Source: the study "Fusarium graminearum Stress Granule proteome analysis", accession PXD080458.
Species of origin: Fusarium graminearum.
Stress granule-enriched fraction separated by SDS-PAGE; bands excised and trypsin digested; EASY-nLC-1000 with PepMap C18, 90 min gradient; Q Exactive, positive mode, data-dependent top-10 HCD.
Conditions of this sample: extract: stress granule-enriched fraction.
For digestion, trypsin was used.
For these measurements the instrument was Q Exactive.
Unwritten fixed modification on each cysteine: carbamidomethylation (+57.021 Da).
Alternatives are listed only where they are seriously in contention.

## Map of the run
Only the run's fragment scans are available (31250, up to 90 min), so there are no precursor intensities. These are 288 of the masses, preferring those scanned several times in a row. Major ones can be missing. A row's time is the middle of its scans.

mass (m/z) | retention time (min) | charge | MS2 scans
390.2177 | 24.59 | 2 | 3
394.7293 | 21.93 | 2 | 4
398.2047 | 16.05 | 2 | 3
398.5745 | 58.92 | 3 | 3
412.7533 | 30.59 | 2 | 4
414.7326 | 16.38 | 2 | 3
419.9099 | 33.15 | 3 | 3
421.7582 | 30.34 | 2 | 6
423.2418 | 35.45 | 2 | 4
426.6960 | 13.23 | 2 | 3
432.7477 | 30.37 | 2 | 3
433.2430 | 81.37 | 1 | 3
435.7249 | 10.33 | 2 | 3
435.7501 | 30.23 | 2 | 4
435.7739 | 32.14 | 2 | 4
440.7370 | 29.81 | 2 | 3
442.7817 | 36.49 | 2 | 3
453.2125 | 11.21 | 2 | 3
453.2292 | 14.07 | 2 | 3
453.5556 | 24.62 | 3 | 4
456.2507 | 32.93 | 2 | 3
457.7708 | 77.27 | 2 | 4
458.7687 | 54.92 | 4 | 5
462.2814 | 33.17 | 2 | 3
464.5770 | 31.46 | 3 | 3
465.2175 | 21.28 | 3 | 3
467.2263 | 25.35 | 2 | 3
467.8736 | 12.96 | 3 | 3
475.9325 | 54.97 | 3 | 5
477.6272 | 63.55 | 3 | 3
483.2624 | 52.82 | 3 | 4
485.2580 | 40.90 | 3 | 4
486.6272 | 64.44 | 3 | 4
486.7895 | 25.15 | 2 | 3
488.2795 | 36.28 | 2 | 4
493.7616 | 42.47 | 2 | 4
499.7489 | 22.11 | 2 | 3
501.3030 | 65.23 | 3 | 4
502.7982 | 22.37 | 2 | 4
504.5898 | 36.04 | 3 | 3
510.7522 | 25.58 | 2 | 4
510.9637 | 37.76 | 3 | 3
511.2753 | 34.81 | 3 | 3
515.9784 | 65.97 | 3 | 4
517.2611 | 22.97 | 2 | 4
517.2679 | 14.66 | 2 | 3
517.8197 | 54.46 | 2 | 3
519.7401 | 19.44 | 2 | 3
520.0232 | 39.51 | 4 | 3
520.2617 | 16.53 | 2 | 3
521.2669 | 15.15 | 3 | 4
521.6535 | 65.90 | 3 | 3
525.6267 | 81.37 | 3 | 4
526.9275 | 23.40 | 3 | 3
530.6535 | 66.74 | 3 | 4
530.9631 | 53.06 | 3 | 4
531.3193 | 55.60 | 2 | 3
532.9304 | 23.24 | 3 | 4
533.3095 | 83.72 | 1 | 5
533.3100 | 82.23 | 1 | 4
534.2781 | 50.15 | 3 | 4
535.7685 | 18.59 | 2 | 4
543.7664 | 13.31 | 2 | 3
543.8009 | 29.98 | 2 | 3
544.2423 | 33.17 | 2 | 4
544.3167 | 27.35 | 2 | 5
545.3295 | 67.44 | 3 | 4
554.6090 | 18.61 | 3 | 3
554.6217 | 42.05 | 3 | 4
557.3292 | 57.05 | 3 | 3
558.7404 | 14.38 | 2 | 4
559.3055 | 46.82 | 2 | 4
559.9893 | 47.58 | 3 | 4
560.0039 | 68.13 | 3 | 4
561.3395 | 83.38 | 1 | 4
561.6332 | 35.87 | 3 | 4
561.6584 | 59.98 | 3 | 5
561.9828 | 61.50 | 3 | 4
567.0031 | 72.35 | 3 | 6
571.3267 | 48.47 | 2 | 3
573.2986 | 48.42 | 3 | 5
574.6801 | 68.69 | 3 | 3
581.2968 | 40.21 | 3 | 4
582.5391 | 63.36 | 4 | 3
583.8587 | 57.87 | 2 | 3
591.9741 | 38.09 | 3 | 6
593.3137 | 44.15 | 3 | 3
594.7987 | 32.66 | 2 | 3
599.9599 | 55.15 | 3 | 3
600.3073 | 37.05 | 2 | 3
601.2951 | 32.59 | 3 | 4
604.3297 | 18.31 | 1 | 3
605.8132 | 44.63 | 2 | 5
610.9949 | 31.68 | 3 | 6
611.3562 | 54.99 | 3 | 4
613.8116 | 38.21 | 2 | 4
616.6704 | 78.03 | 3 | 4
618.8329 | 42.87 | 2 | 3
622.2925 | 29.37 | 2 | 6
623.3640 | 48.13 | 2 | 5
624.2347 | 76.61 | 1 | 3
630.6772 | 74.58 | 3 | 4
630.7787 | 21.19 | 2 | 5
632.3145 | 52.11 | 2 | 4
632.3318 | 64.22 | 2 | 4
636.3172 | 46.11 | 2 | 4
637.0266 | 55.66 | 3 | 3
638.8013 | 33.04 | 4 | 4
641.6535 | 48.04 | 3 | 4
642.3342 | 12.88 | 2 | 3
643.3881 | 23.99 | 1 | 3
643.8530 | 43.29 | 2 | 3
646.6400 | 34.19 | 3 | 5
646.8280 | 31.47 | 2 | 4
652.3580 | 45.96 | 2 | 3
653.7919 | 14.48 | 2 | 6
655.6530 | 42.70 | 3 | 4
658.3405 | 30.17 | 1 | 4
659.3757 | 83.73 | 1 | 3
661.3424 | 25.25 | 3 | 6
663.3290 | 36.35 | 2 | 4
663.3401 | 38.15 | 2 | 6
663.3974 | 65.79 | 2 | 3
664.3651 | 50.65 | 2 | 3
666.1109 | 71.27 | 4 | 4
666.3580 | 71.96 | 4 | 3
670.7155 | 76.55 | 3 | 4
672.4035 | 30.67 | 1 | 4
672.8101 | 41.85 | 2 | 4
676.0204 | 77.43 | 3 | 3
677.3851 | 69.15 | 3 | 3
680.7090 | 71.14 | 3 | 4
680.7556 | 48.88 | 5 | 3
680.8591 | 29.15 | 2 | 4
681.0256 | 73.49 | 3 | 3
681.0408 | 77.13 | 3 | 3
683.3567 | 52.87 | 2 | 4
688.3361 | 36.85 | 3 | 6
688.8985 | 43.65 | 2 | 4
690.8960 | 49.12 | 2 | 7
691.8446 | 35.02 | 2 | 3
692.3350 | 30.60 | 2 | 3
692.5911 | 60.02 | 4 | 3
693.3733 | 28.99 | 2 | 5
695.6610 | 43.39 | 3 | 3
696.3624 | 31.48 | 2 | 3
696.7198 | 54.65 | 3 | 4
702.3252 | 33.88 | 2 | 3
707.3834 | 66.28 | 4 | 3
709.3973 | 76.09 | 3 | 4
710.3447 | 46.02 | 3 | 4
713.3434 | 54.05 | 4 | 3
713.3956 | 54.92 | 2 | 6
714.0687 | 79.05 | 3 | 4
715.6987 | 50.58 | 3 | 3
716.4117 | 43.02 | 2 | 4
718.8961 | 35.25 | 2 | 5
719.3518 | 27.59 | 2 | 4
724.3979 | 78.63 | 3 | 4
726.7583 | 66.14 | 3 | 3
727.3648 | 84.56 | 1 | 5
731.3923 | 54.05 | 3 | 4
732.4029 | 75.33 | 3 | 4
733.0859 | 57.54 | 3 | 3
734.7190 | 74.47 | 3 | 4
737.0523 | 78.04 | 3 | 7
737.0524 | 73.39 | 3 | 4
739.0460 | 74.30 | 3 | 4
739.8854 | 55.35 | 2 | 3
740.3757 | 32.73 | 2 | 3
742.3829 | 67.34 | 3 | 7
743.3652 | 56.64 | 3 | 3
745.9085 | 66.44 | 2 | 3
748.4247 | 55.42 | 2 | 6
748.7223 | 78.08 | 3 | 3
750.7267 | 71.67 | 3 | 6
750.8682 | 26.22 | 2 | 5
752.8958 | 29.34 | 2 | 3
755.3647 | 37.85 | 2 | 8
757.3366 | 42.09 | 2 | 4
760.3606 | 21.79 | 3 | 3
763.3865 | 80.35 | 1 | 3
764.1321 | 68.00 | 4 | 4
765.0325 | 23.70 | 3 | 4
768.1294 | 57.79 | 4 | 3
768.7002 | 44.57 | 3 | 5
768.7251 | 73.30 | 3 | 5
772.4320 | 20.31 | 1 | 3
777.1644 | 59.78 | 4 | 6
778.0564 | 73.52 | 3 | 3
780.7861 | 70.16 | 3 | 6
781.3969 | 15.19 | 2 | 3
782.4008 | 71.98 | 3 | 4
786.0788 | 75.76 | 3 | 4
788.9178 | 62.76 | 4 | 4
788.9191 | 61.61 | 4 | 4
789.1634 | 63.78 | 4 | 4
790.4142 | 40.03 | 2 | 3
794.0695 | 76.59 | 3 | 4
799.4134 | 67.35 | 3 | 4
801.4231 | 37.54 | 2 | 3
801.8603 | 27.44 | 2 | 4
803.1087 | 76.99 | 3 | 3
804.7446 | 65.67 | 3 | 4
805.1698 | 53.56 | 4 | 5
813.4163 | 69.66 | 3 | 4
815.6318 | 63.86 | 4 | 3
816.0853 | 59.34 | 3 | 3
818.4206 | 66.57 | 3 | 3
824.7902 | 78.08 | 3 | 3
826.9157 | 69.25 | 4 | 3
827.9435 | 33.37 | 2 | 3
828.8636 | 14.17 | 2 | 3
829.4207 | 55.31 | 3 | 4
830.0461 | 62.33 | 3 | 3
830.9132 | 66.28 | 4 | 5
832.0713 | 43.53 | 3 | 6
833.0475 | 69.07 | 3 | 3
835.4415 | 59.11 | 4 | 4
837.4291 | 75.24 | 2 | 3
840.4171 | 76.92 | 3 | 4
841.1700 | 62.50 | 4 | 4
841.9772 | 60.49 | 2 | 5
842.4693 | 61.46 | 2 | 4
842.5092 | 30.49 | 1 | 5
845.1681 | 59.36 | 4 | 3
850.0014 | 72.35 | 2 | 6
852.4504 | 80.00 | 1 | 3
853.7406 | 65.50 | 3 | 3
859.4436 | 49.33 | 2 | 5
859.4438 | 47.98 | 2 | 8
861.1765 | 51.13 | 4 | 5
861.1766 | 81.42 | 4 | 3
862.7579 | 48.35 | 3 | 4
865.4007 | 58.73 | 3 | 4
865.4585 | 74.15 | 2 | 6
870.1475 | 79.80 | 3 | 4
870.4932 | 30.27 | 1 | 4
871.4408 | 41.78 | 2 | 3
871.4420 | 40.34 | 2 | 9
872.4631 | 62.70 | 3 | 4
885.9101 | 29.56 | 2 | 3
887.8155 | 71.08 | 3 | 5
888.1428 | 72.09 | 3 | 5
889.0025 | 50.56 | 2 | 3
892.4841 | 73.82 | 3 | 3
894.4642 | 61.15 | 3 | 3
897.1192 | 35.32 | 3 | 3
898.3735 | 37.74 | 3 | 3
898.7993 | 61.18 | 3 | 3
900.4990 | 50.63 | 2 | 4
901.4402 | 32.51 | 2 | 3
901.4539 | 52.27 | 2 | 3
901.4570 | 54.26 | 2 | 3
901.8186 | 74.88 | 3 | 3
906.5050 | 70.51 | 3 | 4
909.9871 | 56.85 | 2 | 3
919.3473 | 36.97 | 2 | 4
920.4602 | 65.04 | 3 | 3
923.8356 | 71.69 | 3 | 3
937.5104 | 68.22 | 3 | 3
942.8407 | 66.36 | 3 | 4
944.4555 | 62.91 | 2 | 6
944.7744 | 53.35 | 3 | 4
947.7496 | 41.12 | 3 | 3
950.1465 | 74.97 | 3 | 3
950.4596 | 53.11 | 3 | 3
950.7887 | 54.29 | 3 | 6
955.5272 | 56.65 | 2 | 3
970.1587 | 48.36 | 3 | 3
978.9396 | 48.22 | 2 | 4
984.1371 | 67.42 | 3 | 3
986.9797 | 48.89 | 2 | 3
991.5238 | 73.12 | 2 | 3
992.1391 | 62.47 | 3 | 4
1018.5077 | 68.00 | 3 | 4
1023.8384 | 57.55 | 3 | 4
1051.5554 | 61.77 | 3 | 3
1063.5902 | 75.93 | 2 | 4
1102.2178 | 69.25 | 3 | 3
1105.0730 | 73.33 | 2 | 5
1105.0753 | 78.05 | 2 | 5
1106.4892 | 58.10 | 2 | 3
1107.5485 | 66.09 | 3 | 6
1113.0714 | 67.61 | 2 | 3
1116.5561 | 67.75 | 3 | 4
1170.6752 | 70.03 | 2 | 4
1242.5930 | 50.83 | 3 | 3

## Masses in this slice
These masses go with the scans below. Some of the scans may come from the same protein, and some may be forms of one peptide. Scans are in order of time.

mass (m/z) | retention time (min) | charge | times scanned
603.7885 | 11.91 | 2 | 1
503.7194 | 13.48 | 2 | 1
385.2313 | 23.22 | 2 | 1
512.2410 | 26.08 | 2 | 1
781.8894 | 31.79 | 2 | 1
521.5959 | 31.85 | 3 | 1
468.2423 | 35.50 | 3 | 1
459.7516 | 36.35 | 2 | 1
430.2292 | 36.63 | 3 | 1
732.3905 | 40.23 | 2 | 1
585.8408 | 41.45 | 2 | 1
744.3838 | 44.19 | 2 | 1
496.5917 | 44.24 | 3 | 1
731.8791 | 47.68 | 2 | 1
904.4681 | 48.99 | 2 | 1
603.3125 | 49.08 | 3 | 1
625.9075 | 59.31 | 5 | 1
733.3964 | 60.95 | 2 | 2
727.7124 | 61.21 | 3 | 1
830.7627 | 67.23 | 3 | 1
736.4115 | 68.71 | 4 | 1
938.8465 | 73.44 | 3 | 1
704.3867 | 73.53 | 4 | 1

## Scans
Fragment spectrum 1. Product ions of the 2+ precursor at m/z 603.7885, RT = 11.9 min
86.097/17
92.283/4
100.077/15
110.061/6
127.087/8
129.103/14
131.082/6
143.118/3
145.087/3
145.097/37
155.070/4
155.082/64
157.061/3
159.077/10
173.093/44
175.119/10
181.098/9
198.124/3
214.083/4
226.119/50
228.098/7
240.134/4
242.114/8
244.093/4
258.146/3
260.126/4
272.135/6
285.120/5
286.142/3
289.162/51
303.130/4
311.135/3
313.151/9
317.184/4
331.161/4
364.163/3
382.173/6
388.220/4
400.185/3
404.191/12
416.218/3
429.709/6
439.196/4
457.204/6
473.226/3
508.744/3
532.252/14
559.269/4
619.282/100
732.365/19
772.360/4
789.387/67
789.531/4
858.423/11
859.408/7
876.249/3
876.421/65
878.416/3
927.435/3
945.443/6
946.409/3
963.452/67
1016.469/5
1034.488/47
Top hit: ATASSGISQDNR (99%)
Source protein: hydroxymethylglutaryl-CoA lyase (FG00638.1, I1RAV0, Gibberella zeae)
Explained peaks: 86.097 imm(L/I); 131.082 internal-AS-28; 145.097 a2; 155.082 b2-18; 159.077 internal-AS; 173.093 b2; 175.119 y1; 226.119 b3-18; 240.134 internal-SGI-18; 242.114 internal-TAS-18; 244.093 internal-QD; 258.146 internal-SGI; 260.126 internal-TAS; 272.135 y2-17; 289.162 y2; 303.130 internal-ASSG; 313.151 b4-18; 331.161 b4; 400.185 b5-18; 404.191 y3; 429.709 y8-18^2+; 457.204 b6-18; 473.226 y9-18^2+; 508.744 y10-18^2+; 532.252 y4; 559.269 y11-18^2+; 619.282 y5; 732.365 y6; 772.360 y7-17; 789.387 y7; 876.421 y8; 945.443 y9-18; 963.452 y9; 1016.469 y10-18; 1034.488 y10

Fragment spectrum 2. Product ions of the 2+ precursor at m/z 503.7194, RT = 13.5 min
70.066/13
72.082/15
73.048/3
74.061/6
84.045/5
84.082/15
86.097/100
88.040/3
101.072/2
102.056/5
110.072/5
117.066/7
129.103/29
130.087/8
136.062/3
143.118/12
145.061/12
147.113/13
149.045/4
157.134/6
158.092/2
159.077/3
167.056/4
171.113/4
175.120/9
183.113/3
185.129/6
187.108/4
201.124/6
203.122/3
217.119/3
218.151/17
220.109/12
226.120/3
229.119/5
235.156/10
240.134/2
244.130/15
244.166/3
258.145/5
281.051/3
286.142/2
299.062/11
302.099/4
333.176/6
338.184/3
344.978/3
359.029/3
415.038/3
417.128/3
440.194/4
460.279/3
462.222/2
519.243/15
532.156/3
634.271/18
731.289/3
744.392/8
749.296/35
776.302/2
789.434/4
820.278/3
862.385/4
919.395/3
Top hit: SGLDDGEDAK (99%)
Source protein: Urease accessory protein UreD (FUG_LOCUS343212, A0A2H3HS73, Gibberella zeae)
Explained peaks: 84.045 imm(E-18); 84.082 imm(K-17); 86.097 imm(L/I); 88.040 imm(D); 102.056 imm(E); 117.066 a2; 129.103 y1-18; 130.087 y1-17; 143.118 internal-GL-28; 145.061 b2; 147.113 y1; 171.113 internal-GL; 201.124 y2-17; 218.151 y2; 229.119 internal-LD; 240.134 b3-18; 258.145 b3; 286.142 internal-GLD; 302.099 internal-DGE; 333.176 y3; 417.128 internal-DDGE; 462.222 y4; 519.243 y5; 634.271 y6; 731.289 y7-18; 749.296 y7; 862.385 y8; 919.395 y9

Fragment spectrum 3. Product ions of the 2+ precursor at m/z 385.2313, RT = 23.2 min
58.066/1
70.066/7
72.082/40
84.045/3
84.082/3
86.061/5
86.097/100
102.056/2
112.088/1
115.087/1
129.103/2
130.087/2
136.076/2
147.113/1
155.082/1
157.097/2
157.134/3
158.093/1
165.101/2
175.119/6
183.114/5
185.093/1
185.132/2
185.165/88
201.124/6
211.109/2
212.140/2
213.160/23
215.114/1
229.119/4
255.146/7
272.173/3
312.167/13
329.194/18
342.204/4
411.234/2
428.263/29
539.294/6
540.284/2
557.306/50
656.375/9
Top hit: LVEVGPR (99%)
Source protein: hydroxymethylglutaryl-CoA lyase (FG00638.1, I1RAV0, Gibberella zeae)
Explained peaks: 70.066 imm(P); 72.082 imm(V); 84.045 imm(E-18); 86.097 imm(L/I); 102.056 imm(E); 112.088 imm(R-17); 129.103 internal-VG-28; 155.082 internal-GP; 157.097 internal-VG; 158.093 y1-17; 175.119 y1; 185.165 a2; 201.124 internal-VE-28; 211.109 internal-VE-18; 213.160 b2; 229.119 internal-VE; 255.146 y2-17; 272.173 y2; 312.167 y3-17; 329.194 y3; 342.204 b3; 411.234 y4-17; 428.263 y4; 539.294 y5-18; 540.284 y5-17; 557.306 y5; 656.375 y6

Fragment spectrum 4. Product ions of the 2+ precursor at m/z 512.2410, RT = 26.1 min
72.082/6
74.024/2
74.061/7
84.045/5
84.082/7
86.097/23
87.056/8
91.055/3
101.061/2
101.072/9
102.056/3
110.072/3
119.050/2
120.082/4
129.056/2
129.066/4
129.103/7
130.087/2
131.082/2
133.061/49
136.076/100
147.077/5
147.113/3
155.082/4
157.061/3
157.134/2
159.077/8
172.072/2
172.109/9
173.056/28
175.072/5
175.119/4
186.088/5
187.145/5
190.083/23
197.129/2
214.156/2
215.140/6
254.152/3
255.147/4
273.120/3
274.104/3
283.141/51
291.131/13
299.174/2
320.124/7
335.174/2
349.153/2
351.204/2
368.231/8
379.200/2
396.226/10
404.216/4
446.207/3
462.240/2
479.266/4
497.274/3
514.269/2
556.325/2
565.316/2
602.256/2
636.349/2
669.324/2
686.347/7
Top hit: DGKDEQGFK (40%)
Source protein: Urease accessory protein UreD (FUG_LOCUS343212, A0A2H3HS73, Gibberella zeae), if the peptide is right
Explained peaks: 84.045 imm(E-18); 84.082 imm(K-17); 101.072 imm(Q); 102.056 imm(E); 120.082 imm(F); 129.103 y1-18; 130.087 y1-17; 147.113 y1; 173.056 b2; 283.141 b3-18; 351.204 y3; 446.207 y8-17^2+; 462.240 y4-17; 479.266 y4

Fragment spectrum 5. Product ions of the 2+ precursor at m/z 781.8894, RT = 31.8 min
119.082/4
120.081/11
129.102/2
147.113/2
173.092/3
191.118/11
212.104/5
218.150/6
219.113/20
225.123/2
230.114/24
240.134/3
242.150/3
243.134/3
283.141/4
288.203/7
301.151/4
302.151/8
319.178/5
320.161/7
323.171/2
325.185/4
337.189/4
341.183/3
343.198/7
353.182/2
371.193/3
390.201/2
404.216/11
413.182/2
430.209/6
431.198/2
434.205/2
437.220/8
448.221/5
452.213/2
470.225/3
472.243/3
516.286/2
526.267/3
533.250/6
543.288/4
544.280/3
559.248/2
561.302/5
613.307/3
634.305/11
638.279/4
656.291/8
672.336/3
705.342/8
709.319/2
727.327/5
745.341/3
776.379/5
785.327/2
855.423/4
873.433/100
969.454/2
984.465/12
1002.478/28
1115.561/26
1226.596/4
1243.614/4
Top hit: FATQLEPAATEGEAK (99%)
Source protein: hydroxymethylglutaryl-CoA lyase (FG00638.1, I1RAV0, Gibberella zeae)
Explained peaks: 120.081 imm(F); 129.102 y1-18; 147.113 y1; 173.092 internal-AT; 191.118 a2; 212.104 internal-TQ-18; 218.150 y2; 219.113 b2; 225.123 internal-LE-18; 230.114 internal-TQ; 240.134 internal-PAA; 242.150 internal-QL; 243.134 internal-LE; 283.141 internal-ATQ-18; 301.151 internal-ATQ; 302.151 b3-18; 320.161 b3; 325.185 internal-TQL-18; 341.183 internal-PAAT; 343.198 internal-TQL; 353.182 internal-QLE-18; 371.193 internal-QLE; 404.216 y4; 430.209 b4-18; 431.198 b4-17; 437.220 y9^2+; 448.221 b4; 470.225 internal-PAATE; 472.243 internal-TQLE; 543.288 b5-18; 544.280 b5-17; 561.302 b5; 613.307 y12-18^2+; 634.305 y6; 672.336 b6-18; 705.342 y7; 776.379 y8; 855.423 y9-18; 873.433 y9; 984.465 y10-18; 1002.478 y10; 1115.561 y11; 1226.596 y12-17; 1243.614 y12

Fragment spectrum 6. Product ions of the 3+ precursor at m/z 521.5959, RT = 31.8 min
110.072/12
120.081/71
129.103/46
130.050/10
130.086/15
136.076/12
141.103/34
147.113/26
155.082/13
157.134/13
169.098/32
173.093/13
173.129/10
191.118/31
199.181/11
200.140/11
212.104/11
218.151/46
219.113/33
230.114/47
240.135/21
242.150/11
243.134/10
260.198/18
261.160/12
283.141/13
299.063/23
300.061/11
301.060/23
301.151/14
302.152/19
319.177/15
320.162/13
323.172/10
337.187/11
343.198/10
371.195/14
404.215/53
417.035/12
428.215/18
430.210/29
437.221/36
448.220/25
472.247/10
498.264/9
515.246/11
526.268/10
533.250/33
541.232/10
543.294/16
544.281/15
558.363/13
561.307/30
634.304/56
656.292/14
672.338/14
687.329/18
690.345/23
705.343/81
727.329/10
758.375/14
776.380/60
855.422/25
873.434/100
The same neutral mass as scan 5, at another charge and at about the same time. Recurring here: scan 5's y1, y2, y4, y6, y7, y8, y9 and y9^2+.
Top hit: FATQLEPAATEGEAK (99%)
Source protein: hydroxymethylglutaryl-CoA lyase (FG00638.1, I1RAV0, Gibberella zeae)
Explained peaks: 120.081 imm(F); 129.103 y1-18; 130.086 y1-17; 141.103 internal-PA-28; 147.113 y1; 155.082 internal-AT-18; 169.098 internal-PA; 173.093 internal-AT; 191.118 a2; 200.140 y2-18; 212.104 internal-TQ-18; 218.151 y2; 219.113 b2; 230.114 internal-TQ; 240.135 internal-PAA; 242.150 internal-QL; 243.134 internal-LE; 283.141 internal-ATQ-18; 301.151 internal-ATQ; 302.152 b3-18; 320.162 b3; 343.198 internal-TQL; 371.195 internal-QLE; 404.215 y4; 428.215 y9-18^2+; 430.210 b4-18; 437.221 y9^2+; 448.220 b4; 515.246 y5-18; 543.294 b5-18; 544.281 b5-17; 561.307 b5; 634.304 y6; 672.338 b6-18; 687.329 y7-18; 690.345 b6; 705.343 y7; 758.375 y8-18; 776.380 y8; 855.422 y9-18; 873.434 y9

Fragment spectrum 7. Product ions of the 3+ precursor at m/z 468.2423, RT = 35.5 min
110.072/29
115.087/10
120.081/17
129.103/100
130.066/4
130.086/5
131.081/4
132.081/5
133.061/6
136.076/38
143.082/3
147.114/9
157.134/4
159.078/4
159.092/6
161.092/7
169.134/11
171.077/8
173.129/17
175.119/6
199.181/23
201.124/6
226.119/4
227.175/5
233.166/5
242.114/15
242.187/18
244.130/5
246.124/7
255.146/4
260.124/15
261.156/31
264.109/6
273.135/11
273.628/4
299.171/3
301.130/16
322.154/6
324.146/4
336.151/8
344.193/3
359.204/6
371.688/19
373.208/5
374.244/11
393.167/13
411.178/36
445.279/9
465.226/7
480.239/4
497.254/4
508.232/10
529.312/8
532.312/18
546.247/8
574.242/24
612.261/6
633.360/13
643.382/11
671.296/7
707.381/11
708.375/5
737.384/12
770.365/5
Top hit: SWHYPVTSALKN (99%)
Source protein: Uncharacterized protein (FUG_LOCUS648, A0A2H3G8R5, Gibberella zeae)
Explained peaks: 110.072 imm(H); 131.081 y2^2+; 133.061 y1; 136.076 imm(Y); 159.092 imm(W); 242.114 internal-TSA-18; 244.130 y2-17; 246.124 a2; 260.124 internal-TSA; 261.156 y2; 336.151 b5^2+; 373.208 internal-TSAL; 374.244 y3; 393.167 b3-18; 411.178 b3; 445.279 y4; 497.254 internal-HYPV; 532.312 y5; 546.247 a4; 574.242 b4; 633.360 y6; 671.296 b5; 770.365 b6

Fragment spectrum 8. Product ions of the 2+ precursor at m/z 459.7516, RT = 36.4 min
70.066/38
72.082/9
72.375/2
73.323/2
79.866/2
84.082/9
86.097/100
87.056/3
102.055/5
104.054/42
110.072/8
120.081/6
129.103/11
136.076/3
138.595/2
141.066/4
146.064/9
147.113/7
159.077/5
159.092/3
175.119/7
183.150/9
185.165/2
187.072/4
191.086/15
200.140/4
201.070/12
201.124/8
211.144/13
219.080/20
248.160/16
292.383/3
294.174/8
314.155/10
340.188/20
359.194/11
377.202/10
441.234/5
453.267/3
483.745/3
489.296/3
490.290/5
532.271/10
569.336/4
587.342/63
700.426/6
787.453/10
Top hit: MSIPLETK (99%)
Source protein: hydroxymethylglutaryl-CoA lyase (FG00638.1, I1RAV0, Gibberella zeae)
Explained peaks: 70.066 imm(P); 84.082 imm(K-17); 86.097 imm(L/I); 102.055 imm(E); 104.054 imm(M); 129.103 y1-18; 147.113 y1; 183.150 internal-IP-28; 191.086 a2; 201.070 b2-18; 201.124 internal-SI; 211.144 internal-IP; 219.080 b2; 248.160 y2; 294.174 y5^2+; 314.155 b3-18; 340.188 internal-PLE; 359.194 y3-18; 377.202 y3; 441.234 internal-PLET; 490.290 y4; 569.336 y5-18; 587.342 y5; 700.426 y6; 787.453 y7

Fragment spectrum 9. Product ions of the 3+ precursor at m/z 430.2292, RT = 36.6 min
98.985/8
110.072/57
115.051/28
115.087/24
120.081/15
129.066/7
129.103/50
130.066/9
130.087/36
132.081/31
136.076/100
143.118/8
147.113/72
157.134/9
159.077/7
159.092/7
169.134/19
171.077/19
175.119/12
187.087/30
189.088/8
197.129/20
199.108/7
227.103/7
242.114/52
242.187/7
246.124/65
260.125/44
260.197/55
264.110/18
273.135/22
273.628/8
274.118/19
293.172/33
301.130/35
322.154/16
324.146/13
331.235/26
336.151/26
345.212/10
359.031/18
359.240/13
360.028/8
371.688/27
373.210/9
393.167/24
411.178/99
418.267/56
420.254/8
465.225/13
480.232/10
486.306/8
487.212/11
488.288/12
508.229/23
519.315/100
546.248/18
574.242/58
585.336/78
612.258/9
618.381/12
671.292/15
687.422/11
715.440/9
Against scan 7, this peptide measures about 114.04 Da lighter. The peaks in common include that scan's b3, b4, b5 and b5^2+. Moved by the same mass: scan 7's y2 to 147.113 (y1 here), y3 to 260.197 (y2 here), y4 to 331.235 (y3 here), y5 to 418.267 (y4 here), y6 to 519.315 (y5 here).
Top hit: SWHYPVTSALK (99%)
Source protein: Uncharacterized protein (FUG_LOCUS648, A0A2H3G8R5, Gibberella zeae)
Explained peaks: 110.072 imm(H); 129.103 y1-18; 130.087 y1-17; 136.076 imm(Y); 147.113 y1; 159.077 internal-SA; 159.092 imm(W); 169.134 internal-PV-28; 171.077 internal-TS-18; 189.088 internal-TS; 197.129 internal-PV; 242.114 internal-TSA-18; 242.187 y2-18; 246.124 a2; 260.125 internal-TSA; 260.197 y2; 273.135 internal-HY-28; 274.118 b2; 301.130 internal-HY; 324.146 internal-WH; 331.235 y3; 336.151 b5^2+; 373.210 internal-TSAL; 393.167 b3-18; 411.178 b3; 418.267 y4; 487.212 internal-WHY; 519.315 y5; 546.248 a4; 574.242 b4; 618.381 y6; 671.292 b5; 715.440 y7

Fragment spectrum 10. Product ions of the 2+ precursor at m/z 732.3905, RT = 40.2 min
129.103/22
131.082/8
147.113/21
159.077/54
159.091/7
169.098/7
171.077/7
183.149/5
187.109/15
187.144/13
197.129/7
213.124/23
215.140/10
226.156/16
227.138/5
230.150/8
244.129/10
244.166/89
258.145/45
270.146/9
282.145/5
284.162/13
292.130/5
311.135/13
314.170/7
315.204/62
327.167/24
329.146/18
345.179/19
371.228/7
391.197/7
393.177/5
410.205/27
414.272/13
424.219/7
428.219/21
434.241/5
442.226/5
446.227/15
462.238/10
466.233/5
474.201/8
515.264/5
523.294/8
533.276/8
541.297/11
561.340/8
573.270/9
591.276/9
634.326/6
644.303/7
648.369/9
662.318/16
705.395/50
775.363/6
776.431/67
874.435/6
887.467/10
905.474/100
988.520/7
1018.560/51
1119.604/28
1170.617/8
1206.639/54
Top hit: TGVSTIEAGSFVAPK (99%)
Source protein: hydroxymethylglutaryl-CoA lyase (FG00638.1, I1RAV0, Gibberella zeae)
Explained peaks: 129.103 y1-18; 131.082 a2; 147.113 y1; 159.077 b2; 169.098 internal-AP; 187.109 internal-VS; 187.144 internal-TI-28; 197.129 internal-TI-18; 215.140 internal-TI; 226.156 y2-18; 227.138 y2-17; 230.150 a3; 244.129 internal-GVS; 244.166 y2; 258.145 b3; 292.130 internal-GSF; 314.170 internal-IEA; 315.204 y3; 327.167 b4-18; 345.179 b4; 391.197 internal-GSFV; 414.272 y4; 428.219 b5-18; 446.227 b5; 541.297 b6-18; 561.340 y5; 648.369 y6; 705.395 y7; 776.431 y8; 887.467 y9-18; 905.474 y9; 1018.560 y10; 1119.604 y11; 1206.639 y12

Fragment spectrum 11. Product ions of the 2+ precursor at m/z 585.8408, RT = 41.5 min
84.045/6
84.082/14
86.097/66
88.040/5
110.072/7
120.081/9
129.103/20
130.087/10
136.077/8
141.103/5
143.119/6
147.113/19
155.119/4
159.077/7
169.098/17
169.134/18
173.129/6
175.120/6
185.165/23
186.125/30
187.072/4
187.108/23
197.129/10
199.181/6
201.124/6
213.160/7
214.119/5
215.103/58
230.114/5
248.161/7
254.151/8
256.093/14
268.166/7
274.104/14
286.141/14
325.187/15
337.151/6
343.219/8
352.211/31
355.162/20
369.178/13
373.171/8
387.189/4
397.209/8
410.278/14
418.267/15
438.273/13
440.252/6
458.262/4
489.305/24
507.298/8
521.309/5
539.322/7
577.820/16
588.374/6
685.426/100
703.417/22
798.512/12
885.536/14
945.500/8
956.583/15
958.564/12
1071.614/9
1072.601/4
Top hit: VDASLPVAGLTK (99%)
Source protein: Urease accessory protein UreD (FUG_LOCUS343212, A0A2H3HS73, Gibberella zeae)
Explained peaks: 84.082 imm(K-17); 86.097 imm(L/I); 88.040 imm(D); 129.103 y1-18; 130.087 y1-17; 147.113 y1; 159.077 internal-AS; 169.134 internal-PV-28; 173.129 internal-SL-28; 187.072 internal-DA; 187.108 a2; 197.129 internal-PV; 201.124 internal-SL; 215.103 b2; 248.161 y2; 256.093 internal-DAS-18; 268.166 internal-PVA; 274.104 internal-DAS; 286.141 b3; 325.187 internal-PVAG; 343.219 y7^2+; 355.162 b4-18; 373.171 b4; 387.189 internal-DASL; 418.267 y4; 438.273 internal-PVAGL; 489.305 y5; 539.322 internal-PVAGLT; 588.374 y6; 685.426 y7; 798.512 y8; 885.536 y9; 956.583 y10; 1071.614 y11

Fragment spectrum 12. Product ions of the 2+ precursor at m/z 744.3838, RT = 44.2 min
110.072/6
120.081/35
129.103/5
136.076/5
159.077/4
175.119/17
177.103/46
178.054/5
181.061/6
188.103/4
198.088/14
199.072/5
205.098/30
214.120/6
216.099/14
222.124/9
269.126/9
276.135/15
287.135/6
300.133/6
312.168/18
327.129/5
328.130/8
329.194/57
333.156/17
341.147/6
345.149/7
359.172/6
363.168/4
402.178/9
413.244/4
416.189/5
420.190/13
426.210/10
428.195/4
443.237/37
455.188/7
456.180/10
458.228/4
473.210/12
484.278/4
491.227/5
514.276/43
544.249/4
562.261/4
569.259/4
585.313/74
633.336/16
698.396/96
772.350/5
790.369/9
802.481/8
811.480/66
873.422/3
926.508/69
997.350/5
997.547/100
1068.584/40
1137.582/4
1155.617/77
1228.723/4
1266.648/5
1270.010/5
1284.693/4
Top hit: GFQSAADILAANPGR (99%)
Source protein: hydroxymethylglutaryl-CoA lyase (FG00638.1, I1RAV0, Gibberella zeae)
Explained peaks: 120.081 imm(F); 159.077 internal-SA; 175.119 y1; 177.103 a2; 188.103 internal-QS-28; 198.088 internal-QS-18; 205.098 b2; 216.099 internal-QS; 269.126 internal-NPG; 276.135 internal-FQ; 287.135 internal-QSA; 312.168 y3-17; 329.194 y3; 333.156 b3; 363.168 internal-FQS; 402.178 b4-18; 420.190 b4; 426.210 y4-17; 443.237 y4; 473.210 b5-18; 491.227 b5; 514.276 y5; 544.249 b6-18; 562.261 b6; 585.313 y6; 633.336 y13-18^2+; 698.396 y7; 790.369 b8; 811.480 y8; 926.508 y9; 997.547 y10; 1068.584 y11; 1155.617 y12; 1266.648 y13-17

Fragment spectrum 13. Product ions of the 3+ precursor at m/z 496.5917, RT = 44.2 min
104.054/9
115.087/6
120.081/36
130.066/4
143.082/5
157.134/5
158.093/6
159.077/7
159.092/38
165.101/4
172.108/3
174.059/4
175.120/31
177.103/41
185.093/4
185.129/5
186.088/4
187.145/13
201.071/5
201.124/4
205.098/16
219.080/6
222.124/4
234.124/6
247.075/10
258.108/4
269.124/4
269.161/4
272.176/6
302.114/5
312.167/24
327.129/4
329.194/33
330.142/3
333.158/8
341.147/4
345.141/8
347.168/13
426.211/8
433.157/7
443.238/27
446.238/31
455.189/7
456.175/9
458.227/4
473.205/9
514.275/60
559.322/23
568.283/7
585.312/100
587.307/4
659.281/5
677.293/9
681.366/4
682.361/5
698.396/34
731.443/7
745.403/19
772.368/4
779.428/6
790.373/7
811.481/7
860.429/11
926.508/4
The same neutral mass as scan 12, in a different charge state and at about the same time. Shared peaks include that scan's y1, y3, y4, y5, y6, y7, y8 and y9.
Top hit: GFQSAADILAANPGR (99%)
Source protein: hydroxymethylglutaryl-CoA lyase (FG00638.1, I1RAV0, Gibberella zeae)
Explained peaks: 115.087 internal-AA-28; 120.081 imm(F); 143.082 internal-AA; 157.134 internal-LA-28; 158.093 y1-17; 159.077 internal-SA; 165.101 y3^2+; 175.120 y1; 177.103 a2; 185.129 internal-LA; 186.088 internal-AN; 205.098 b2; 222.124 y4^2+; 258.108 internal-AAD; 269.124 internal-NPG; 312.167 y3-17; 329.194 y3; 333.158 b3; 345.141 internal-SAAD; 426.211 y4-17; 443.238 y4; 514.275 y5; 568.283 y6-17; 585.312 y6; 659.281 b7-18; 677.293 b7; 681.366 y7-17; 698.396 y7; 772.368 b8-18; 790.373 b8; 811.481 y8; 926.508 y9

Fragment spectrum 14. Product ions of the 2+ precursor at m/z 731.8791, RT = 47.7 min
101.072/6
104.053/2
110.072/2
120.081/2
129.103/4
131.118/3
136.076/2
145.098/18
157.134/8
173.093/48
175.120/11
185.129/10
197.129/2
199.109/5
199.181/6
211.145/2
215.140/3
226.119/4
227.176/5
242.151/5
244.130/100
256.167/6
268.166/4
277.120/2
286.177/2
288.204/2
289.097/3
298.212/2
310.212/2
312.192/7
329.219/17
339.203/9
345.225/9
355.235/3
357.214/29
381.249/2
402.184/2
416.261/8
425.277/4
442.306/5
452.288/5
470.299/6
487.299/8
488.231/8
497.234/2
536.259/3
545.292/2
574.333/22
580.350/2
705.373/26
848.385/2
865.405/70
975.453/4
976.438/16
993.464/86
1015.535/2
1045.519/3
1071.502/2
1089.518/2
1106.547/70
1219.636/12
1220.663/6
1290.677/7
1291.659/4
Top hit: TAALLQCMSAAGIR (99%)
Source protein: hydroxymethylglutaryl-CoA lyase (FG00638.1, I1RAV0, Gibberella zeae)
Explained peaks: 101.072 imm(Q); 104.053 imm(M); 145.098 a2; 157.134 internal-AL-28; 173.093 b2; 175.120 y1; 185.129 internal-AL; 199.181 internal-LL-28; 226.119 b3-18; 227.176 internal-LL; 242.151 internal-LQ; 244.130 b3; 256.167 internal-AAL; 288.204 y2; 289.097 internal-QC; 298.212 internal-ALL; 329.219 a4; 339.203 b4-18; 345.225 y3; 355.235 internal-LLQ; 357.214 b4; 402.184 internal-LQC; 416.261 y4; 442.306 a5; 452.288 b5-18; 470.299 b5; 487.299 y5; 488.231 y9-18^2+; 497.234 y9^2+; 574.333 y6; 580.350 b6-18; 705.373 y7; 848.385 y8-17; 865.405 y8; 975.453 y9-18; 976.438 y9-17; 993.464 y9; 1089.518 y10-17; 1106.547 y10; 1219.636 y11; 1290.677 y12

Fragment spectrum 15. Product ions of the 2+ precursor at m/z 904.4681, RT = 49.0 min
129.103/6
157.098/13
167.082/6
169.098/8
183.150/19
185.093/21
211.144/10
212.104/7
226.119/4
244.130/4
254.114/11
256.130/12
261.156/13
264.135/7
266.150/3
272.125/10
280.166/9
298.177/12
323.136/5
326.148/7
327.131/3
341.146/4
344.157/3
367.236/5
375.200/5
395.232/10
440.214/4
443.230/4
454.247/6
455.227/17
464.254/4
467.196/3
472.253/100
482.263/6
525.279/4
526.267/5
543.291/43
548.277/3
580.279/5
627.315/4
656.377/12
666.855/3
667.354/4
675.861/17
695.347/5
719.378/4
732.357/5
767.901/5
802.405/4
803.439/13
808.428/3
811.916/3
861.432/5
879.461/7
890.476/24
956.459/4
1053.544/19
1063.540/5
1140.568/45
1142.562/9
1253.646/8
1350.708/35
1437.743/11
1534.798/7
Top hit: VSSPSPISYSFLAPNNK (99%)
Source protein: hydroxymethylglutaryl-CoA lyase (FG00638.1, I1RAV0, Gibberella zeae)
Explained peaks: 129.103 y1-18; 157.098 internal-SP-28; 167.082 internal-SP-18; 169.098 b2-18; 183.150 internal-PI-28; 185.093 internal-SP; 211.144 internal-PI; 212.104 internal-PN; 244.130 y2-17; 254.114 internal-SSP-18; 256.130 b3-18; 261.156 y2; 272.125 internal-SSP; 280.166 internal-SPI-18; 298.177 internal-SPI; 326.148 internal-PNN; 375.200 y3; 395.232 internal-PSPI; 440.214 b5-18; 455.227 y4-17; 472.253 y4; 482.263 internal-PSPIS; 526.267 y5-17; 543.291 y5; 548.277 internal-PISYS; 656.377 y6; 666.855 y12-18^2+; 667.354 y12-17^2+; 675.861 y12^2+; 695.347 internal-PISYSF; 719.378 y13^2+; 767.901 y14^2+; 802.405 y15-18^2+; 803.439 y7; 890.476 y8; 1053.544 y9; 1140.568 y10; 1253.646 y11; 1350.708 y12; 1437.743 y13; 1534.798 y14

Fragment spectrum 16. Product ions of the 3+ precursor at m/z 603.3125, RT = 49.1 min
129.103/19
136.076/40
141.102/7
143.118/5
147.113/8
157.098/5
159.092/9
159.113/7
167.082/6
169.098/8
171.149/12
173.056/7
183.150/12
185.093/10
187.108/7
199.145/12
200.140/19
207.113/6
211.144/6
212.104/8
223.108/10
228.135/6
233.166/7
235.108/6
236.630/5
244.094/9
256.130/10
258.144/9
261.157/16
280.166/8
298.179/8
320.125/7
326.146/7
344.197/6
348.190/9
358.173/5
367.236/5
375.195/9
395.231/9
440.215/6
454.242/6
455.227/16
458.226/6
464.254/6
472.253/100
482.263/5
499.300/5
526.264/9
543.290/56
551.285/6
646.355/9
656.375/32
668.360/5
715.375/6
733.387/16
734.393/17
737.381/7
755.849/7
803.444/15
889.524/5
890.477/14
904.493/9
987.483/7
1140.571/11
Same neutral mass as scan 15, in a different charge state and at about the same time. Shared peaks include scan 15's y2, y4, y5, y6, y7, y8 and y10.
Top hit: VSSPSPISYSFLAPNNK (99%)
Source protein: hydroxymethylglutaryl-CoA lyase (FG00638.1, I1RAV0, Gibberella zeae)
Explained peaks: 129.103 y1-18; 136.076 imm(Y); 147.113 y1; 157.098 internal-SP-28; 159.113 a2; 167.082 internal-SP-18; 169.098 b2-18; 183.150 internal-PI-28; 185.093 internal-SP; 187.108 b2; 207.113 internal-SF-28; 211.144 internal-PI; 212.104 internal-PN; 235.108 internal-SF; 236.630 y4^2+; 256.130 b3-18; 261.157 y2; 280.166 internal-SPI-18; 298.179 internal-SPI; 326.146 internal-PNN; 348.190 internal-SFL; 358.173 y3-17; 395.231 internal-PSPI; 440.215 b5-18; 454.242 y4-18; 455.227 y4-17; 458.226 b5; 472.253 y4; 482.263 internal-PSPIS; 526.264 y5-17; 543.290 y5; 656.375 y6; 668.360 b7; 737.381 b8-18; 803.444 y7; 890.477 y8; 987.483 b10-18; 1140.571 y10

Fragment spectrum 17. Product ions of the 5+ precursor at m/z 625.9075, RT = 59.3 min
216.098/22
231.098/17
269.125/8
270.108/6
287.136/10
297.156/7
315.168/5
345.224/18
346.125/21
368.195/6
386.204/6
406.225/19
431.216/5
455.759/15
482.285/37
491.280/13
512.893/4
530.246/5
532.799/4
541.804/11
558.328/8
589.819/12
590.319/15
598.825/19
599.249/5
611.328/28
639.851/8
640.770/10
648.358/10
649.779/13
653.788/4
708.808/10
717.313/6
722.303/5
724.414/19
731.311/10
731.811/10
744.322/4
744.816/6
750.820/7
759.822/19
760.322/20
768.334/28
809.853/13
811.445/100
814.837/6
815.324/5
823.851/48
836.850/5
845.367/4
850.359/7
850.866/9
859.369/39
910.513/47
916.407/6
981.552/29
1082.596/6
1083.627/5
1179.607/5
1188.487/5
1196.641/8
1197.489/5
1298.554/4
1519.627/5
Top hit: TEDIAMHFHDTYGQALVNTAVSLEHGIR (99%)
Source protein: hydroxymethylglutaryl-CoA lyase (FG00638.1, I1RAV0, Gibberella zeae)
Explained peaks: 216.098 internal-NT; 231.098 b2; 269.125 internal-NTA-18; 287.136 internal-NTA; 297.156 internal-VNT-18; 315.168 internal-VNT; 345.224 y3; 346.125 b3; 386.204 internal-VNTA; 406.225 y7^2+; 455.759 y8^2+; 482.285 y4; 491.280 y9^2+; 530.246 b5; 532.799 y10-18^2+; 541.804 y10^2+; 589.819 y11-18^2+; 590.319 y11-18^2+ iso1; 598.825 y11^2+; 599.249 b10^2+; 611.328 y5; 639.851 y12-17^2+; 640.770 b11-18^2+; 648.358 y12^2+; 649.779 b11^2+; 722.303 b12-18^2+; 724.414 y6; 731.311 b12^2+; 731.811 b12^2+ iso1; 750.820 b13-18^2+; 759.822 b13^2+; 760.322 b13^2+ iso1; 811.445 y7; 823.851 b14^2+; 850.359 b15-18^2+; 850.866 b15-18^2+ iso1; 859.369 b15^2+; 910.513 y8; 981.552 y9; 1082.596 y10; 1179.607 y11-17; 1196.641 y11; 1298.554 b11

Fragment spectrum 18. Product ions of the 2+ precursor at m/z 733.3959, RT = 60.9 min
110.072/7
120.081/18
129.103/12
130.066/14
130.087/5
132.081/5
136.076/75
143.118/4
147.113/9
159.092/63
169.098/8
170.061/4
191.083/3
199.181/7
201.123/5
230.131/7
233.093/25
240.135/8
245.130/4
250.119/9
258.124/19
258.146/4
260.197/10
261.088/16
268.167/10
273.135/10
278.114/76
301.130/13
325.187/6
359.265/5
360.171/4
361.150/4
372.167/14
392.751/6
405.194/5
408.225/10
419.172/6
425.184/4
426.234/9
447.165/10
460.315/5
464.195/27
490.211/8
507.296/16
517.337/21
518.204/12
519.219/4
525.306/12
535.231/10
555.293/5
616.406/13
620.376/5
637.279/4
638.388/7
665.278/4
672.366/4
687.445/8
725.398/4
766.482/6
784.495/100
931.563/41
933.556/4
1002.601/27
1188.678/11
Top hit: YNWAFPAVGTVLK (99%)
Source protein: Uncharacterized protein (FUG_LOCUS648, A0A2H3G8R5, Gibberella zeae)
Explained peaks: 120.081 imm(F); 129.103 y1-18; 130.087 y1-17; 136.076 imm(Y); 147.113 y1; 159.092 imm(W); 169.098 internal-PA; 201.123 internal-TV; 230.131 internal-WA-28; 240.135 internal-VGT-18; 245.130 internal-FP; 250.119 a2; 258.124 internal-WA; 258.146 internal-VGT; 260.197 y2; 261.088 b2-17; 268.167 internal-PAV; 273.135 internal-NW-28; 278.114 b2; 301.130 internal-NW; 325.187 internal-PAVG; 359.265 y3; 372.167 internal-NWA; 392.751 y8^2+; 405.194 internal-WAF; 426.234 internal-PAVGT; 447.165 b3-17; 460.315 y4; 464.195 b3; 517.337 y5; 518.204 b4-17; 525.306 internal-PAVGTV; 535.231 b4; 616.406 y6; 665.278 b5-17; 687.445 y7; 766.482 y8-18; 784.495 y8; 931.563 y9; 1002.601 y10; 1188.678 y11

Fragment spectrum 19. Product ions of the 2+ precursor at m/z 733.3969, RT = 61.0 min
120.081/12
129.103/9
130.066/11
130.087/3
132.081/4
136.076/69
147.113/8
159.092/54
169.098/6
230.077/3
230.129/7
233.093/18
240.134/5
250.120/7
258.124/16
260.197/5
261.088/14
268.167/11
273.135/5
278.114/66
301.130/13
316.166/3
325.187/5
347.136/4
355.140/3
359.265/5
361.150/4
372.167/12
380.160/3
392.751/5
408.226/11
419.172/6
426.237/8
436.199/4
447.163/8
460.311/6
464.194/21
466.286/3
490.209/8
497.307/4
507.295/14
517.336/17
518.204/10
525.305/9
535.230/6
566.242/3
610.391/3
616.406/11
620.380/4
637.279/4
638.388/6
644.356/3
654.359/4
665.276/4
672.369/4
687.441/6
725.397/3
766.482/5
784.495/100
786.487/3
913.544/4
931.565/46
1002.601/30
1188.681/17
The same precursor as scan 18 and at about the same time. Recurring here: scan 18's y5, y6, y7, y8, y8^2+, y9, y10 and y11.
Top hit: YNWAFPAVGTVLK (99%)
Source protein: Uncharacterized protein (FUG_LOCUS648, A0A2H3G8R5, Gibberella zeae)
Explained peaks: 120.081 imm(F); 129.103 y1-18; 130.087 y1-17; 136.076 imm(Y); 147.113 y1; 159.092 imm(W); 169.098 internal-PA; 230.129 internal-WA-28; 250.120 a2; 258.124 internal-WA; 260.197 y2; 261.088 b2-17; 268.167 internal-PAV; 273.135 internal-NW-28; 278.114 b2; 301.130 internal-NW; 316.166 internal-AFP; 325.187 internal-PAVG; 359.265 y3; 372.167 internal-NWA; 392.751 y8^2+; 426.237 internal-PAVGT; 436.199 a3; 447.163 b3-17; 460.311 y4; 464.194 b3; 466.286 y9^2+; 517.336 y5; 518.204 b4-17; 525.305 internal-PAVGTV; 535.230 b4; 616.406 y6; 665.276 b5-17; 687.441 y7; 766.482 y8-18; 784.495 y8; 931.565 y9; 1002.601 y10; 1188.681 y11

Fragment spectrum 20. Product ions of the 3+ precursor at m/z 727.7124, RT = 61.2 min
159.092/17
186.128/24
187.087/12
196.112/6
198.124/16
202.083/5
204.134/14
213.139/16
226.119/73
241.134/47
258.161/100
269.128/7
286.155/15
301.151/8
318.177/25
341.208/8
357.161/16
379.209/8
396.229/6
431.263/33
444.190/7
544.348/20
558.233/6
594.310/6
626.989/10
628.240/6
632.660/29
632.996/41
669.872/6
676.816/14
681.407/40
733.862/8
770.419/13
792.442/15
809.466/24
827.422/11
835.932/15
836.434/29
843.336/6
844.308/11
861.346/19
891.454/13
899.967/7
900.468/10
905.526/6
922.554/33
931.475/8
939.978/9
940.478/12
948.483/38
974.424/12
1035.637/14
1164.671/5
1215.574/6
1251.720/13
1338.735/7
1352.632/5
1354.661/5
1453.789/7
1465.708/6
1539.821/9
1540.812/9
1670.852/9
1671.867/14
Top hit: WVPQMSNSSEILQHILNGK (99%)
Source protein: hydroxymethylglutaryl-CoA lyase (FG00638.1, I1RAV0, Gibberella zeae)
Explained peaks: 159.092 imm(W); 198.124 internal-PQ-28; 202.083 internal-SN; 204.134 y2; 226.119 internal-PQ; 258.161 a2; 286.155 b2; 301.151 y3-17; 318.177 y3; 341.208 y6^2+; 357.161 internal-PQM; 379.209 internal-LQH; 431.263 y4; 444.190 internal-PQMS; 544.348 y5; 558.233 internal-PQMSN; 632.660 y17^3+; 632.996 y17^3+ iso1; 669.872 y12^2+; 681.407 y6; 770.419 y14^2+; 792.442 y7-17; 809.466 y7; 827.422 y15-17^2+; 835.932 y15^2+; 836.434 y15^2+ iso1; 891.454 y16-17^2+; 899.967 y16^2+; 900.468 y16^2+ iso1; 905.526 y8-17; 922.554 y8; 939.978 y17-17^2+; 940.478 y17-17^2+ iso1; 948.483 y17^2+; 1035.637 y9; 1164.671 y10; 1251.720 y11; 1338.735 y12; 1354.661 b12-18; 1539.821 y14; 1540.812 y14 iso1; 1670.852 y15; 1671.867 y15 iso1

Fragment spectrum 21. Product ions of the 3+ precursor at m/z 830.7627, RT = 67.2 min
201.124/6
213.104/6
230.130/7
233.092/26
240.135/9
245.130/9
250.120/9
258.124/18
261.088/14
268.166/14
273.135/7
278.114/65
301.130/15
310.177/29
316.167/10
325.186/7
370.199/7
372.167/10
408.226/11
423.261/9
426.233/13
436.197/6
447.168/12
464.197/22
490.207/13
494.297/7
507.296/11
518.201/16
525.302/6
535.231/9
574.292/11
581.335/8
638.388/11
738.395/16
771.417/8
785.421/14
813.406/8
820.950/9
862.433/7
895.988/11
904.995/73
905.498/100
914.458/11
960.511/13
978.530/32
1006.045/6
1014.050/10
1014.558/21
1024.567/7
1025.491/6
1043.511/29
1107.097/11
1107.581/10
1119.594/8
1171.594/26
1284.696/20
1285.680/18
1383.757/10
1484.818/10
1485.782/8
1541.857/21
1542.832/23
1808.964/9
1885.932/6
Compared with scan 19, the neutral mass is about 1024.49 Da heavier. The peaks in common include that scan's b2, b3 and b4. Moved by the same mass, divided by the ion's charge: that scan's y1 to 1171.594 (y10 here), y2 to 1284.696 (y11 here), y3 to 1383.757 (y12 here), y4 to 1484.818 (y13 here), y8^2+ to 904.995 (y17^2+ here).
Top hit: YNWAFPAVGTVLKEEGFSALYK (99%)
Source protein: Uncharacterized protein (FUG_LOCUS648, A0A2H3G8R5, Gibberella zeae)
Explained peaks: 201.124 internal-TV; 230.130 internal-WA-28; 245.130 internal-FP; 250.120 a2; 258.124 internal-WA; 261.088 b2-17; 268.166 internal-PAV; 273.135 internal-NW-28; 278.114 b2; 301.130 internal-NW; 310.177 y2; 316.167 internal-AFP; 325.186 internal-PAVG; 372.167 internal-NWA; 423.261 y3; 426.233 internal-PAVGT; 436.197 a3; 447.168 b3-17; 464.197 b3; 494.297 y4; 518.201 b4-17; 525.302 internal-PAVGTV; 535.231 b4; 581.335 y5; 738.395 y20^3+; 771.417 y14^2+; 785.421 y7; 820.950 y15^2+; 895.988 y17-18^2+; 904.995 y17^2+; 905.498 y17^2+ iso1; 914.458 y8; 978.530 y18^2+; 1014.050 y19^2+; 1014.558 y19^2+ iso1; 1025.491 y9-18; 1043.511 y9; 1107.097 y20^2+; 1171.594 y10; 1284.696 y11; 1383.757 y12; 1484.818 y13

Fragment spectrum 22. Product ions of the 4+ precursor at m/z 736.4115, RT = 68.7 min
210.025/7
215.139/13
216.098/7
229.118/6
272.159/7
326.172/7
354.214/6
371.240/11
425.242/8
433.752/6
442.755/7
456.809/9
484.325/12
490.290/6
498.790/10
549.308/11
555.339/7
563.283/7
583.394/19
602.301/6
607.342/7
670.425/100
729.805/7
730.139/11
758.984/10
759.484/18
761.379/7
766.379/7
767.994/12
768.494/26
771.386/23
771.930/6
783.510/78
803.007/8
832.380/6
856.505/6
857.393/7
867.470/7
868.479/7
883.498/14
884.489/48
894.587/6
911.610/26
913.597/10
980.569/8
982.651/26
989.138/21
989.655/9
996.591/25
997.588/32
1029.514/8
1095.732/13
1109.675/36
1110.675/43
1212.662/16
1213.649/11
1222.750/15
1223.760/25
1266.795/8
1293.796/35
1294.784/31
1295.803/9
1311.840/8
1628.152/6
Top hit: KAQITNDLISGAIGGTFGTVLNTPLDVVK (60%)
Source protein: Uncharacterized protein (FUG_LOCUS648, A0A2H3G8R5, Gibberella zeae), if the peptide is right
Explained peaks: 216.098 internal-SGA; 326.172 internal-PLD; 425.242 internal-PLDV; 490.290 b9-18^2+; 555.339 y5-18; 670.425 y6; 771.386 b7; 771.930 y15-18^2+; 867.470 b8-17; 868.479 y8-17; 884.489 b8; 980.569 y9-18; 1212.662 b12
Probable second peptide in the scan: EVATAIRAAIIIAKLSVIPVR (3+), giving 229.118 b2; 371.240 y3; 484.325 y4; 583.394 y5; 783.510 y7; 883.498 b9; 911.610 y8; 996.591 b10; 1095.732 y10; 1109.675 b11; 1222.750 b12; 1293.796 b13

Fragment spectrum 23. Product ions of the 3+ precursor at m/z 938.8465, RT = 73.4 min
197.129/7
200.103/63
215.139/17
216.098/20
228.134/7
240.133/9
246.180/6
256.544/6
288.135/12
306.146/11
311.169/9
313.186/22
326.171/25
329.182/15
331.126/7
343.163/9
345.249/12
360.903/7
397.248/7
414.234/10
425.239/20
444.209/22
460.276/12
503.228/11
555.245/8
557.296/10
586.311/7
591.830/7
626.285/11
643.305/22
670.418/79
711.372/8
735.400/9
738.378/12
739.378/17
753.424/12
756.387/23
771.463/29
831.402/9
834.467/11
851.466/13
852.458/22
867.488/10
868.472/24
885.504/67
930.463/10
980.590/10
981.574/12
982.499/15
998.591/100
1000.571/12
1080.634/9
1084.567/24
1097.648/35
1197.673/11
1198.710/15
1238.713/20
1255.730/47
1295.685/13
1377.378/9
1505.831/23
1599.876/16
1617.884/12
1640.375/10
Top hit: AQITNDLISGAIGGTFGTVLNTPLDVVK (99%)
Source protein: Uncharacterized protein (FUG_LOCUS648, A0A2H3G8R5, Gibberella zeae)
Explained peaks: 197.129 internal-IT-18; 200.103 b2; 215.139 internal-IT; 216.098 internal-TN; 228.134 internal-LN; 246.180 y2; 288.135 internal-GTF-18; 306.146 internal-GTF; 311.169 internal-ITN-18; 313.186 b3; 326.171 internal-PLD; 329.182 internal-ITN; 331.126 internal-TND; 343.163 internal-NDL; 345.249 y3; 414.234 b4; 425.239 internal-PLDV; 444.209 internal-ITND; 460.276 y4; 626.285 b6-17; 643.305 b6; 670.418 y6; 738.378 b7-18; 756.387 b7; 771.463 y7; 851.466 b8-18; 852.458 b8-17; 867.488 y8-18; 868.472 y8-17; 885.504 y8; 980.590 y9-18; 981.574 y9-17; 998.591 y9; 1080.634 y10-17; 1084.567 b11; 1097.648 y10; 1198.710 y11; 1238.713 y12-17; 1255.730 y12; 1599.876 y16-18; 1617.884 y16

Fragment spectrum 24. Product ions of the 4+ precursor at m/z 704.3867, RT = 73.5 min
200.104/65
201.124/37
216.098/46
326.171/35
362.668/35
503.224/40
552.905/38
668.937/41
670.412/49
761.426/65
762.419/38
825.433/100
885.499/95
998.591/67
The same neutral mass as scan 23, at another charge and at about the same time. Recurring here: that scan's b2, y6, y8 and y9.
Top hit: AQITNDLISGAIGGTFGTVLNTPLDVVK (60%)
Source protein: Uncharacterized protein (FUG_LOCUS648, A0A2H3G8R5, Gibberella zeae), if the peptide is right
Explained peaks: 200.104 b2; 216.098 internal-SGA; 326.171 internal-PLD; 670.412 y6; 885.499 y8; 998.591 y9

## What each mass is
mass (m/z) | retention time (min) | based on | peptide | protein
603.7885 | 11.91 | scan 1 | ATASSGISQDNR | hydroxymethylglutaryl-CoA lyase (I1RAV0)
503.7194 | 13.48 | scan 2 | SGLDDGEDAK | Urease accessory protein UreD (A0A2H3HS73)
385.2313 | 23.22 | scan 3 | LVEVGPR | hydroxymethylglutaryl-CoA lyase (I1RAV0)
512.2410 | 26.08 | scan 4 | DGKDEQGFK (only a guess) | Urease accessory protein UreD (A0A2H3HS73), if the peptide is right
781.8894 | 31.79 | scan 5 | FATQLEPAATEGEAK | hydroxymethylglutaryl-CoA lyase (I1RAV0)
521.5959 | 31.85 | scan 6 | FATQLEPAATEGEAK | hydroxymethylglutaryl-CoA lyase (I1RAV0)
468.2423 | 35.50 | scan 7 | SWHYPVTSALKN | Uncharacterized protein (A0A2H3G8R5)
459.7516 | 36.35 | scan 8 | MSIPLETK | hydroxymethylglutaryl-CoA lyase (I1RAV0)
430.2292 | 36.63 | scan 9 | SWHYPVTSALK | Uncharacterized protein (A0A2H3G8R5)
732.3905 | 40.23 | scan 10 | TGVSTIEAGSFVAPK | hydroxymethylglutaryl-CoA lyase (I1RAV0)
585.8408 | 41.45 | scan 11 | VDASLPVAGLTK | Urease accessory protein UreD (A0A2H3HS73)
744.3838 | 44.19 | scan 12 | GFQSAADILAANPGR | hydroxymethylglutaryl-CoA lyase (I1RAV0)
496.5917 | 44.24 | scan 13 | GFQSAADILAANPGR | hydroxymethylglutaryl-CoA lyase (I1RAV0)
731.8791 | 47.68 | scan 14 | TAALLQCMSAAGIR | hydroxymethylglutaryl-CoA lyase (I1RAV0)
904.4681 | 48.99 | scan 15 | VSSPSPISYSFLAPNNK | hydroxymethylglutaryl-CoA lyase (I1RAV0)
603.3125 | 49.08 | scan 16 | VSSPSPISYSFLAPNNK | hydroxymethylglutaryl-CoA lyase (I1RAV0)
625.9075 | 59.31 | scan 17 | TEDIAMHFHDTYGQALVNTAVSLEHGIR | hydroxymethylglutaryl-CoA lyase (I1RAV0)
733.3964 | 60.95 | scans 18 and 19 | YNWAFPAVGTVLK | Uncharacterized protein (A0A2H3G8R5)
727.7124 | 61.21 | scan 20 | WVPQMSNSSEILQHILNGK | hydroxymethylglutaryl-CoA lyase (I1RAV0)
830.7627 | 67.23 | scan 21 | YNWAFPAVGTVLKEEGFSALYK | Uncharacterized protein (A0A2H3G8R5)
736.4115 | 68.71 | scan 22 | KAQITNDLISGAIGGTFGTVLNTPLDVVK (uncertain) | Uncharacterized protein (A0A2H3G8R5), if the peptide is right
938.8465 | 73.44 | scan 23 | AQITNDLISGAIGGTFGTVLNTPLDVVK | Uncharacterized protein (A0A2H3G8R5)
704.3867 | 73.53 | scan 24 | AQITNDLISGAIGGTFGTVLNTPLDVVK (uncertain) | Uncharacterized protein (A0A2H3G8R5), if the peptide is right

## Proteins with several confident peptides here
- Scans 1, 3, 5, 6, 8, 10, 12, 13, 14, 15, 16, 17 and 20: 10 peptides of hydroxymethylglutaryl-CoA lyase (FG00638.1, I1RAV0, Gibberella zeae). These scans cover residues 25-36, 39-45, 53-60, 70-150 and 247-288 of its 379 residues.
- Scans 2 and 11: 2 peptides of Urease accessory protein UreD (FUG_LOCUS343212, A0A2H3HS73, Gibberella zeae). These scans cover residues 86-95 and 119-130 of its 302 residues. Scan 4 may belong here too.
- Scans 7, 9, 18, 19, 21 and 23: 5 peptides of Uncharacterized protein (FUG_LOCUS648, A0A2H3G8R5, Gibberella zeae). These scans cover residues 201-228, 244-265 and 294-305 of its 305 residues. Scans 22 and 24 may belong here too.